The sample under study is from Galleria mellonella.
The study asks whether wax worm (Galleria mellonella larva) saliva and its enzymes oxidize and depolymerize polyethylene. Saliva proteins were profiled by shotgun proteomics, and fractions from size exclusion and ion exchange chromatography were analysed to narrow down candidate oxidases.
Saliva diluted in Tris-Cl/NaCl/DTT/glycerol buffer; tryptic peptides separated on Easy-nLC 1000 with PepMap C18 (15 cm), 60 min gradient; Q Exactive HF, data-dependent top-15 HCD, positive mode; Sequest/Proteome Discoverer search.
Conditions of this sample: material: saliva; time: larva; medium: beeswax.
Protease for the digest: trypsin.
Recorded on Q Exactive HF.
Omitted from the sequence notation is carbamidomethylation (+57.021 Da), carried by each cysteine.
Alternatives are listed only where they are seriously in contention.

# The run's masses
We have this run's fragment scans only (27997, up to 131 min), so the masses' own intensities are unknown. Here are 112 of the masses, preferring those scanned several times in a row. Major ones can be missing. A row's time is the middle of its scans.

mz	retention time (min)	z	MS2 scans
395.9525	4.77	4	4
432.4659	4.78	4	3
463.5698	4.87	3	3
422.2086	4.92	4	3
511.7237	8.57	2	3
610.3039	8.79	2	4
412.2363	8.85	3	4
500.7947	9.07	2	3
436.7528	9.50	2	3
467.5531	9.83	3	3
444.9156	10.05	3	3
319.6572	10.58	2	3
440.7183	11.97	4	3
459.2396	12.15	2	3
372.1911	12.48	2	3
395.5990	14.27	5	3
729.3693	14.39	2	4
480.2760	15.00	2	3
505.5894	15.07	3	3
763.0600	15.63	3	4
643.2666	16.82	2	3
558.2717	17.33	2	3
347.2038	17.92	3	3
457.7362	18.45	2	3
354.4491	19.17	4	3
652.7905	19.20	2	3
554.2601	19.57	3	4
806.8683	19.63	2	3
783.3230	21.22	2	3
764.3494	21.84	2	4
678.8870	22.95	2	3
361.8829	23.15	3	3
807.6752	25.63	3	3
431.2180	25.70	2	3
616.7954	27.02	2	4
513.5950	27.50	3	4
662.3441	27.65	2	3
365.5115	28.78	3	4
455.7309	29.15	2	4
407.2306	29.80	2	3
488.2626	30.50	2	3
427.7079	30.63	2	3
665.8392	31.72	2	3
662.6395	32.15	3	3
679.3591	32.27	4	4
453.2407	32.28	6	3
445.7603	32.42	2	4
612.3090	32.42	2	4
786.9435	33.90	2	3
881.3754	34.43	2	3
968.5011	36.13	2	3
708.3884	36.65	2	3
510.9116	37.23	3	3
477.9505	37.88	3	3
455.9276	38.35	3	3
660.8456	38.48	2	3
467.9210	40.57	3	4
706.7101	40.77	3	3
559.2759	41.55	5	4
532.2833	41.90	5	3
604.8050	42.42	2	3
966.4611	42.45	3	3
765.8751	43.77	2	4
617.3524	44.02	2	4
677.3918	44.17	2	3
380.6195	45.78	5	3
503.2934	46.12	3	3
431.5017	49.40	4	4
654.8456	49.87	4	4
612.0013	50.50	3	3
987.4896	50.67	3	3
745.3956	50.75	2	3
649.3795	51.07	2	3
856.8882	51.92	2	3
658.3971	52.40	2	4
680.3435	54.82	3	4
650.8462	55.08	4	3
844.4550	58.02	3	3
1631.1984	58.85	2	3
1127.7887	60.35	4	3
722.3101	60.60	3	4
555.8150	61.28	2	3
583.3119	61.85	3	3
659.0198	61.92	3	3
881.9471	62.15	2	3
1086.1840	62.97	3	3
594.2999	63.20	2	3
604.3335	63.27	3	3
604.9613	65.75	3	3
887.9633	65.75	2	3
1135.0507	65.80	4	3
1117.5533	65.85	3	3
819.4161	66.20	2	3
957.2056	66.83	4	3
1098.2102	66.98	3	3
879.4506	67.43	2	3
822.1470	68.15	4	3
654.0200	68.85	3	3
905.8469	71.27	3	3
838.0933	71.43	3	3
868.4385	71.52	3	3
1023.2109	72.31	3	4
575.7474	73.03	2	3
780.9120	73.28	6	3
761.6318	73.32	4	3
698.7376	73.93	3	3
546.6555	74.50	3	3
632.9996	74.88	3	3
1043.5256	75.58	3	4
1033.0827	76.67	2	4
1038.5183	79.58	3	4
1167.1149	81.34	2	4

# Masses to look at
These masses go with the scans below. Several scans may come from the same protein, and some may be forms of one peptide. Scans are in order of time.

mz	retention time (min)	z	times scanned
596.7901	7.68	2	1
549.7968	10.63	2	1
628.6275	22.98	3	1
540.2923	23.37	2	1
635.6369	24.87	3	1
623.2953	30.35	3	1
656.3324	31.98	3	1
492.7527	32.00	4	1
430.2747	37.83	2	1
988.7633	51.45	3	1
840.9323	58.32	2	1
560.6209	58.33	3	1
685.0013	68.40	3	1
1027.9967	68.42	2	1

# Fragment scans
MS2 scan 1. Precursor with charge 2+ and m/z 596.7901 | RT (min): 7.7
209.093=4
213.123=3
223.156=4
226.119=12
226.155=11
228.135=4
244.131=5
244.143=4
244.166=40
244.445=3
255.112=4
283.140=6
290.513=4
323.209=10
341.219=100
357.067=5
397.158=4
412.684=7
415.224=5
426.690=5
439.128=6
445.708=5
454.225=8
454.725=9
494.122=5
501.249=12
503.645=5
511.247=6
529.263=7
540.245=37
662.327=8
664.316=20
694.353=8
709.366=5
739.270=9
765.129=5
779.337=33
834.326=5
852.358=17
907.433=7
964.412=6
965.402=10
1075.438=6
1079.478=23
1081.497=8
Matched peaks:
244.17,y_2
341.22,y_3
501.25,y_4
664.32,y_5
779.34,y_6
907.43,y_7
454.23,y_7^2+
1079.48,y_9
540.25,y_9^2+
529.26,b_5
852.36,b_7
426.69,b_7^2+
226.16,y_2-H2O
323.21,y_3-H2O
445.71,y_7-NH3^2+
511.25,b_5-H2O
244.13,int DK
439.13,int DYC
Suggested sequence: IGDKDYCPPK, 0.99
Protein: Protein yellow-like isoform X1 (LOC113512533, A0A6J1WEQ1)

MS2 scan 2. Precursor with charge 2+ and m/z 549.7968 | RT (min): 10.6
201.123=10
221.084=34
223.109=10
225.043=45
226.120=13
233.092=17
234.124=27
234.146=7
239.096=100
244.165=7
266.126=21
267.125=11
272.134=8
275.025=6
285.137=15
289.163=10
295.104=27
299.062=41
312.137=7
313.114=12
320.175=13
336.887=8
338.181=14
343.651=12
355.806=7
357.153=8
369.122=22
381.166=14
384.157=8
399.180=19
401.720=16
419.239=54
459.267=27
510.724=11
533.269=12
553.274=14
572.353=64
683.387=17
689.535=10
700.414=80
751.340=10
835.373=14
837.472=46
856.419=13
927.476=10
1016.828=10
Matched peaks:
289.16,y_2
459.27,y_4
572.35,y_5
700.41,y_6
837.47,y_7
419.24,y_7^2+
399.18,b_3
272.13,y_2-NH3
683.39,y_6-NH3
381.17,b_3-H2O
234.12,a_2
Suggested sequence: NFHQLAVNR, 0.99
Protein: Protein yellow-like isoform X1 (LOC113512533, A0A6J1WEQ1)

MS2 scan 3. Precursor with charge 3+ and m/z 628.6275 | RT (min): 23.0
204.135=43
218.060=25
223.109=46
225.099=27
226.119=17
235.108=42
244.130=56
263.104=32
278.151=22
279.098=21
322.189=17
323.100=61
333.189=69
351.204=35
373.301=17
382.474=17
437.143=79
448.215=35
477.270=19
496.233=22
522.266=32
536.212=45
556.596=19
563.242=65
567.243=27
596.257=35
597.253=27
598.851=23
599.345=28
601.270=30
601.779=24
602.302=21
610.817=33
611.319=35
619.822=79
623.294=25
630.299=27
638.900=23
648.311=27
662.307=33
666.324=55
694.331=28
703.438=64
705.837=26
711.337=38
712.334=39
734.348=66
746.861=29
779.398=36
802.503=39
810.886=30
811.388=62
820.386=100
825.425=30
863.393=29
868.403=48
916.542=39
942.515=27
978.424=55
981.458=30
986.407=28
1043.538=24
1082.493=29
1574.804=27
Matched peaks:
333.19,y_3
448.22,y_4
563.24,y_5
662.31,y_6
820.39,y_8
810.89,y_15^2+
868.40,y_16^2+
263.10,b_2
235.11,a_2
811.39,y_15^2+ 13C
Suggested sequence: FDEGRPM[Oxidation]TLGTVDDTGR with an M+1 precursor, 0.90
Protein: Protein yellow-like isoform X1 (LOC113512533, A0A6J1WEQ1)

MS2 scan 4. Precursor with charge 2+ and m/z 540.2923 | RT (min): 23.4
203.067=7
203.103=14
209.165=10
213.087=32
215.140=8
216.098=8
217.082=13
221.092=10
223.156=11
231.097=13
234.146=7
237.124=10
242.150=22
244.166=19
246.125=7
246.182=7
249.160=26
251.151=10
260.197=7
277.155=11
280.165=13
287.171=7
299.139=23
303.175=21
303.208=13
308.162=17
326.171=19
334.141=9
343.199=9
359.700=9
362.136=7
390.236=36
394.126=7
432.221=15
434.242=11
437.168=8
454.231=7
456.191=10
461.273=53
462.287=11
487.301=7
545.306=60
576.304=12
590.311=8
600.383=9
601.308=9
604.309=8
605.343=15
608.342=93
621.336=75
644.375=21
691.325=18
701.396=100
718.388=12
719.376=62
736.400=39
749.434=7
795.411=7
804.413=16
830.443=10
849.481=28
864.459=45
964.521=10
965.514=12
Matched peaks:
246.18,y_2
390.24,y_4
461.27,y_5
608.34,y_6
736.40,y_7
849.48,y_8
231.10,b_2
718.39,y_7-H2O
719.38,y_7-NH3
359.70,y_7-H2O^2+
213.09,b_2-H2O
326.17,b_3-H2O
454.23,b_4-H2O
203.10,a_2
216.10,int ASG
343.20,int TLQ
Suggested sequence: ETLQFASGVK, 0.99
Protein: Protein yellow-like isoform X1 (LOC113512533, A0A6J1WEQ1)

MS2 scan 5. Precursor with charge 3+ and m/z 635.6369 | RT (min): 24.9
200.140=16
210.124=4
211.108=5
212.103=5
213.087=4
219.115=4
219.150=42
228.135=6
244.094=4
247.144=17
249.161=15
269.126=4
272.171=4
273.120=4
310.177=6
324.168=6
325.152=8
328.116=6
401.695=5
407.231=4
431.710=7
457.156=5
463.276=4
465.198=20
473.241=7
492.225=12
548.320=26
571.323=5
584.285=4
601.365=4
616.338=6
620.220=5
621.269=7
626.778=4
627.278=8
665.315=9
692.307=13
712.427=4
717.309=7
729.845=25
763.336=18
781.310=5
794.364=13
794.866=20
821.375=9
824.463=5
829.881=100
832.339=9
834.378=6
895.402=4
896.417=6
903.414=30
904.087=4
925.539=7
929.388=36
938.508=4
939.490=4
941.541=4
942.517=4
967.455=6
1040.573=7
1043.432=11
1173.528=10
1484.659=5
Matched peaks:
492.23,y_4
621.27,y_5
692.31,y_6
763.34,y_7
834.38,y_8
1173.53,y_11
665.32,y_12^2+
729.85,y_13^2+
794.36,y_14^2+
829.88,y_15^2+
903.41,y_16^2+
247.14,b_2
273.12,y_2-NH3
821.38,y_15-NH3^2+
219.15,a_2
212.10,int PN
219.12,int FA
794.87,y_14^2+ 13C
Suggested sequence: VFAEERPNQAAAEAMDR, 0.99
Protein: Protein yellow-like isoform X1 (LOC113512533, A0A6J1WEQ1)
Likely co-fragmented peptide: QVDPDDEYYK, charge 2, m/z 636.28; its peaks: b_2 228.14, y_2 310.18, y_3 473.24, y_5 717.31, y_6 832.34, y_7 929.39

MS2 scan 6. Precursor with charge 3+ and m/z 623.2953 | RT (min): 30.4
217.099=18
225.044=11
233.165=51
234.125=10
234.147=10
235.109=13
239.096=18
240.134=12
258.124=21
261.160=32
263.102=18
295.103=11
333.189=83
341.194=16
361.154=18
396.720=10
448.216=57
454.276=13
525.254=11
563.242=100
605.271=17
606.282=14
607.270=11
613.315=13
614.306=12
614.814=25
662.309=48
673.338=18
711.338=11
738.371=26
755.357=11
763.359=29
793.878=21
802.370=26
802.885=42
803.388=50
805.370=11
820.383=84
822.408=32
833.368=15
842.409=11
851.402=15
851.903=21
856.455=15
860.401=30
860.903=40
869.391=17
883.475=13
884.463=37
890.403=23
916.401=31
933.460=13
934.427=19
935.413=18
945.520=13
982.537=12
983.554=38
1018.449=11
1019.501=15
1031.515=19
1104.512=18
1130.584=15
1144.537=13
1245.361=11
Matched peaks:
333.19,y_3
448.22,y_4
563.24,y_5
662.31,y_6
763.36,y_7
820.38,y_8
933.46,y_9
738.37,y_14^2+
802.89,y_15^2+
860.40,y_16^2+
263.10,b_2
605.27,b_5
833.37,b_7
934.43,b_8
1104.51,b_10
802.37,y_8-H2O
793.88,y_15-H2O^2+
851.40,y_16-H2O^2+
851.90,y_16-NH3^2+
916.40,b_8-H2O
235.11,a_2
805.37,a_7
803.39,y_15^2+ 13C
860.90,y_16^2+ 13C
Suggested sequence: FDEGRPMTLGTVDDTGR with an M+1 precursor, 0.99
Protein: Protein yellow-like isoform X1 (LOC113512533, A0A6J1WEQ1)

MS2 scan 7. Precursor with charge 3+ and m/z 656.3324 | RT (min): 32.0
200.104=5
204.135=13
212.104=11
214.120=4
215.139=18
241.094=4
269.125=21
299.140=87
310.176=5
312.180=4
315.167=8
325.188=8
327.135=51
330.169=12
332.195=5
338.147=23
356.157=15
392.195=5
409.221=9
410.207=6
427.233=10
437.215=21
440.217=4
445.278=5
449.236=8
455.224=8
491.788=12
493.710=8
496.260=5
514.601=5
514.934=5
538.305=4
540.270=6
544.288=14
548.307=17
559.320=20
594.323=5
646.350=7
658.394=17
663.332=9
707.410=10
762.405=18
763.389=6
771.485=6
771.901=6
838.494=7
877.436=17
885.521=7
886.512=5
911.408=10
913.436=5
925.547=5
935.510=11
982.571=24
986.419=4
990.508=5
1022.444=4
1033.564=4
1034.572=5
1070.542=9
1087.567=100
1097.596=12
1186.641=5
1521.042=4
Matched peaks:
312.18,y_2
449.24,y_3
548.31,y_4
663.33,y_5
762.41,y_6
877.44,y_7
990.51,y_8
1087.57,y_9
544.29,y_9^2+
1186.64,y_10
514.60,y_14^3+
327.14,b_2
1070.54,y_9-NH3
299.14,a_2
269.13,int PGN
356.16,int PGNS
455.22,int PGNSV
540.27,int PIDVD
514.93,y_14^3+ 13C
Suggested sequence: YYVPGNSVPIDVDVHHR, 0.99
Protein: Protein yellow-like isoform X1 (LOC113512533, A0A6J1WEQ1)

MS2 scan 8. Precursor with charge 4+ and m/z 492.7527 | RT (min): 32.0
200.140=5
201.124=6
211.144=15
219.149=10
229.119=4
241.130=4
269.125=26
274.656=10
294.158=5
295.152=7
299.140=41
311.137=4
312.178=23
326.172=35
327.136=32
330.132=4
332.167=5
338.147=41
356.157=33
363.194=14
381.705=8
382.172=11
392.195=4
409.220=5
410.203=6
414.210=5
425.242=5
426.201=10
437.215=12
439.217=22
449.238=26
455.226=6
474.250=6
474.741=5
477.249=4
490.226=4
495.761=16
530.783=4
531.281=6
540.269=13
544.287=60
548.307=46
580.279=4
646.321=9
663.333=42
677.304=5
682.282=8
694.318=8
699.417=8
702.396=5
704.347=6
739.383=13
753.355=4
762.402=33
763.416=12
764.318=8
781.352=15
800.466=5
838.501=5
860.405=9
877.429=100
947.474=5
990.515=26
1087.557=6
Matched peaks:
312.18,y_2
449.24,y_3
548.31,y_4
274.66,y_4^2+
663.33,y_5
332.17,y_5^2+
762.40,y_6
381.71,y_6^2+
877.43,y_7
439.22,y_7^2+
990.52,y_8
495.76,y_8^2+
1087.56,y_9
544.29,y_9^2+
363.19,y_9^3+
327.14,b_2
426.20,b_3
580.28,b_5
694.32,b_6
781.35,b_7
295.15,y_2-NH3
531.28,y_4-NH3
860.41,y_7-NH3
764.32,b_7-NH3
299.14,a_2
753.36,a_7
201.12,int ID-CO
211.14,int PI
229.12,int ID
269.13,int PGN
326.17,int PID
330.13,int DVD
356.16,int PGNS
425.24,int VPID
455.23,int PGNSV
540.27,int PIDVD
Suggested sequence: YYVPGNSVPIDVDVHHR with an M+1 precursor, 0.99
Protein: Protein yellow-like isoform X1 (LOC113512533, A0A6J1WEQ1)

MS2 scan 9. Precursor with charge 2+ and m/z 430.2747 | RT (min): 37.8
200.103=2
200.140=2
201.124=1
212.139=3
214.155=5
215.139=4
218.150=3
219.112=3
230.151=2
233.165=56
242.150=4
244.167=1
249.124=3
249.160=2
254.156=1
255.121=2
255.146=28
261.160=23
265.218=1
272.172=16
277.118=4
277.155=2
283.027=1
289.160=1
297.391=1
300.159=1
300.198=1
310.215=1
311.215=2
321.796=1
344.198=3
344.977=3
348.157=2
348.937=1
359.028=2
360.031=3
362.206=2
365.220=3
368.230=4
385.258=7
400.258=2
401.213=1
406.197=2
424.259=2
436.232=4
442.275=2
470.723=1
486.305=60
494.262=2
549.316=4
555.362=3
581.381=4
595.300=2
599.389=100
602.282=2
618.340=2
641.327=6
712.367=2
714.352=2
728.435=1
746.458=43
Matched peaks:
272.17,y_2
385.26,y_3
486.31,y_4
599.39,y_5
300.20,y_5^2+
746.46,y_6
261.16,b_2
255.15,y_2-NH3
368.23,y_3-NH3
581.38,y_5-H2O
365.22,y_6-NH3^2+
233.17,a_2
215.14,int IT
344.20,int FIT-H2O
362.21,int FIT
Suggested sequence: IFITIPR, 0.99
Protein: Protein yellow-like isoform X1 (LOC113512533, A0A6J1WEQ1)

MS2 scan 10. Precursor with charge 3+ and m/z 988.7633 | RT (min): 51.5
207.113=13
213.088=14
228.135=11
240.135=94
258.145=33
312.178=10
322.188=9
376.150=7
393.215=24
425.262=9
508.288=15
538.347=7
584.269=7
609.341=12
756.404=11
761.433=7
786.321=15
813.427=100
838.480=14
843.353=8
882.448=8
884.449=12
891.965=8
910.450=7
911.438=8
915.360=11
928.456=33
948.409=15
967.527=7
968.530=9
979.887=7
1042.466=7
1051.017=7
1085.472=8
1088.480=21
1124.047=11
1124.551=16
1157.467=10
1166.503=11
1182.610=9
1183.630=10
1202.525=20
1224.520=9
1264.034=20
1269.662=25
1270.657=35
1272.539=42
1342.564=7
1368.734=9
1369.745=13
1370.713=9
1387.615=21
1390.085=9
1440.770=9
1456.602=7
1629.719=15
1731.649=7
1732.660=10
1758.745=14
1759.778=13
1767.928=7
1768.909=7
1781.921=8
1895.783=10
Matched peaks:
322.19,y_2
508.29,y_4
609.34,y_5
756.40,y_6
813.43,y_7
928.46,y_8
1088.48,y_9
1202.53,y_10
1387.62,y_12
1629.72,y_14
1758.75,y_15
1895.78,y_16
948.41,y_16^2+
1166.50,y_19^2+
1272.54,y_21^2+
258.15,b_3
910.45,y_8-H2O
911.44,y_8-NH3
1264.03,y_21-NH3^2+
240.14,b_3-H2O
213.09,int PD
376.15,int YPD
786.32,int PDYSWH
Suggested sequence: VSAYPDYSWHENQGQNCN[Deamidated]GFTSVFR, 0.99
Protein: Protein yellow-like isoform X1 (LOC113512533, A0A6J1WEQ1)

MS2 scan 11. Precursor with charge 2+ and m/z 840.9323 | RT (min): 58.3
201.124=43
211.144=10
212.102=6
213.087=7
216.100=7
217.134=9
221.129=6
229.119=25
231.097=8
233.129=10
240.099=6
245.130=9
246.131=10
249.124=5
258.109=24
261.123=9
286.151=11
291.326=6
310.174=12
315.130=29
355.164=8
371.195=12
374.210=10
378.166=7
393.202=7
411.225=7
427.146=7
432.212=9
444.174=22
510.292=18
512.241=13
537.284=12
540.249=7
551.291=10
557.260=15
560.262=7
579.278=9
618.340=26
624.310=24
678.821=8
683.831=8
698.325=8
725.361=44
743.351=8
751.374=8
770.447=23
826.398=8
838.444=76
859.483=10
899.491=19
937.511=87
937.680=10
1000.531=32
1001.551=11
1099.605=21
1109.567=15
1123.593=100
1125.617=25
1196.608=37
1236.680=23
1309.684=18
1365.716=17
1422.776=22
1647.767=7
Matched peaks:
537.28,y_4
624.31,y_5
725.36,y_6
838.44,y_7
937.51,y_8
1123.59,y_9
1236.68,y_10
1365.72,y_11
315.13,b_3
444.17,b_4
557.26,b_5
743.35,b_6
286.15,y_2-NH3
427.15,b_4-NH3
240.10,int EQ-H2O
258.11,int EQ
371.20,int QEL
Suggested sequence: GEQELWVLTSSFQR with an M+1 precursor, 0.90
Protein: Protein yellow-like isoform X1 (LOC113512533, A0A6J1WEQ1)

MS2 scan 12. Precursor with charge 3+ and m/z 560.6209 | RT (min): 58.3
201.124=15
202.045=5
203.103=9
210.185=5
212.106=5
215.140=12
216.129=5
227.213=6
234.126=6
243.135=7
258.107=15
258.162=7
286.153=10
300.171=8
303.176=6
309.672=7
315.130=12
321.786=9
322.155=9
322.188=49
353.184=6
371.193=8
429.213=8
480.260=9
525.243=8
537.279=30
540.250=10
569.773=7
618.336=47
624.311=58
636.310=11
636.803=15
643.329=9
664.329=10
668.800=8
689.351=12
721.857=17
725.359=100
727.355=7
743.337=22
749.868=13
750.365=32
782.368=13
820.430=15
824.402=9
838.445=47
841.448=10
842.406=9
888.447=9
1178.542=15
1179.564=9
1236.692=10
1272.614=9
Matched peaks:
303.18,y_2
537.28,y_4
624.31,y_5
725.36,y_6
838.45,y_7
315.13,b_3
743.34,b_6
842.41,b_7
286.15,y_2-NH3
820.43,y_7-H2O
824.40,b_7-H2O
215.14,int LT
243.14,int EL
258.11,int EQ
300.17,int LW
353.18,int QEL-H2O
371.19,int QEL
429.21,int ELW
Suggested sequence: GEQELWVLTSSFQR, 0.99
Protein: Protein yellow-like isoform X1 (LOC113512533, A0A6J1WEQ1)

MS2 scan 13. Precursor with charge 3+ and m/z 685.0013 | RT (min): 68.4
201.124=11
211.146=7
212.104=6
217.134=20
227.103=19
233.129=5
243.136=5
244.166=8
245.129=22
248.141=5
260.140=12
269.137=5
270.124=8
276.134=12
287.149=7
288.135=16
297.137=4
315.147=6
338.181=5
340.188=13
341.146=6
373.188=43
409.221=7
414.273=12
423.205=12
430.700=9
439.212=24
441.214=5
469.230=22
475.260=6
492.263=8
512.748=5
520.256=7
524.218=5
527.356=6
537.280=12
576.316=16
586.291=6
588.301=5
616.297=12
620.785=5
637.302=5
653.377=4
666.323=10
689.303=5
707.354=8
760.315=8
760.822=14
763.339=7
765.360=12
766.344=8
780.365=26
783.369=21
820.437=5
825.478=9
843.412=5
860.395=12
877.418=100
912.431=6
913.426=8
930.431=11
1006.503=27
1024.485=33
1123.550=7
Matched peaks:
338.18,y_2
409.22,y_3
537.28,y_4
666.32,y_5
780.37,y_6
877.42,y_7
439.21,y_7^2+
1024.49,y_8
512.75,y_8^2+
1123.55,y_9
315.15,b_2
783.37,b_6
930.43,b_7
520.26,y_4-NH3
763.34,y_6-NH3
860.40,y_7-NH3
430.70,y_7-NH3^2+
297.14,b_2-H2O
524.22,b_4-NH3
637.30,b_5-NH3
765.36,b_6-H2O
766.34,b_6-NH3
912.43,b_7-H2O
287.15,a_2
212.10,int PN
217.13,int FP-CO
227.10,int PE
243.14,int EL
245.13,int FP
340.19,int PEL
341.15,int PNE
469.23,int PELE
616.30,int PELEF
Suggested sequence: QWPELEFVFPNEQAYR, 0.99
Protein: Protein yellow-like isoform X1 (LOC113512533, A0A6J1WEQ1)

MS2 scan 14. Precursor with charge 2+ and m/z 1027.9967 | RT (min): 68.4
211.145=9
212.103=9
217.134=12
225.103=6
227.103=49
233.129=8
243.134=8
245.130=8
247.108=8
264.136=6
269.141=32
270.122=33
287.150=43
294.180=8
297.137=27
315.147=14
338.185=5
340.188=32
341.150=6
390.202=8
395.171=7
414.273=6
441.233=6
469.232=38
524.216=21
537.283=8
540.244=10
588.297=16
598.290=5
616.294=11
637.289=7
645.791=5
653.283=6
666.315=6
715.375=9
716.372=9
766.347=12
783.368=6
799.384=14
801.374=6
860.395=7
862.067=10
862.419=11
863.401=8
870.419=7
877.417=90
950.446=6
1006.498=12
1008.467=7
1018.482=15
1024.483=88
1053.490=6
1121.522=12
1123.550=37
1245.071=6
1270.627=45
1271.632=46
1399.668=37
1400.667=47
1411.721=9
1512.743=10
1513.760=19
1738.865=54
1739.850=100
Matched peaks:
338.19,y_2
537.28,y_4
666.32,y_5
877.42,y_7
1024.48,y_8
1123.55,y_9
1270.63,y_10
1399.67,y_11
1512.74,y_12
1738.87,y_14
315.15,b_2
783.37,b_6
860.40,y_7-NH3
297.14,b_2-H2O
395.17,b_3-NH3
524.22,b_4-NH3
637.29,b_5-NH3
766.35,b_6-NH3
287.15,a_2
1018.48,precursor-NH3^2+
212.10,int PN
217.13,int FP-CO
227.10,int PE
243.13,int EL
245.13,int FP
340.19,int PEL
390.20,int LEF
469.23,int PELE
540.24,int PNEQA
616.29,int PELEF
1271.63,y_10 13C
1400.67,y_11 13C
Suggested sequence: QWPELEFVFPNEQAYR with an M+2 precursor, 0.99
Protein: Protein yellow-like isoform X1 (LOC113512533, A0A6J1WEQ1)

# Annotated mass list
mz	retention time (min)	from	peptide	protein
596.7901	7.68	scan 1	IGDKDYCPPK	Protein yellow-like isoform X1 (A0A6J1WEQ1)
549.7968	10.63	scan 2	NFHQLAVNR	Protein yellow-like isoform X1 (A0A6J1WEQ1)
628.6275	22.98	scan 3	FDEGRPM[Oxidation]TLGTVDDTGR with an M+1 precursor	Protein yellow-like isoform X1 (A0A6J1WEQ1)
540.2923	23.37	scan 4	ETLQFASGVK	Protein yellow-like isoform X1 (A0A6J1WEQ1)
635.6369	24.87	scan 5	VFAEERPNQAAAEAMDR	Protein yellow-like isoform X1 (A0A6J1WEQ1)
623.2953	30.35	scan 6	FDEGRPMTLGTVDDTGR with an M+1 precursor	Protein yellow-like isoform X1 (A0A6J1WEQ1)
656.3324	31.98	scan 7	YYVPGNSVPIDVDVHHR	Protein yellow-like isoform X1 (A0A6J1WEQ1)
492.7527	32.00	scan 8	YYVPGNSVPIDVDVHHR with an M+1 precursor	Protein yellow-like isoform X1 (A0A6J1WEQ1)
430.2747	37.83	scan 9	IFITIPR	Protein yellow-like isoform X1 (A0A6J1WEQ1)
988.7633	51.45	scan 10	VSAYPDYSWHENQGQNCN[Deamidated]GFTSVFR	Protein yellow-like isoform X1 (A0A6J1WEQ1)
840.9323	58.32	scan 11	GEQELWVLTSSFQR with an M+1 precursor	Protein yellow-like isoform X1 (A0A6J1WEQ1)
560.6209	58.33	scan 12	GEQELWVLTSSFQR	Protein yellow-like isoform X1 (A0A6J1WEQ1)
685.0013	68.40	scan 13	QWPELEFVFPNEQAYR	Protein yellow-like isoform X1 (A0A6J1WEQ1)
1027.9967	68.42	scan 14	QWPELEFVFPNEQAYR with an M+2 precursor	Protein yellow-like isoform X1 (A0A6J1WEQ1)

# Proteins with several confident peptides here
- Scans 1, 2, 3, 4, 5, 6, 7, 8, 9, 10, 11, 12, 13 and 14: 10 peptides of Protein yellow-like isoform X1 (LOC113512533, A0A6J1WEQ1). These scans cover residues 62-77, 84-100, 108-156, 173-182, 332-348, 375-393 and 400-413 of its 479 residues.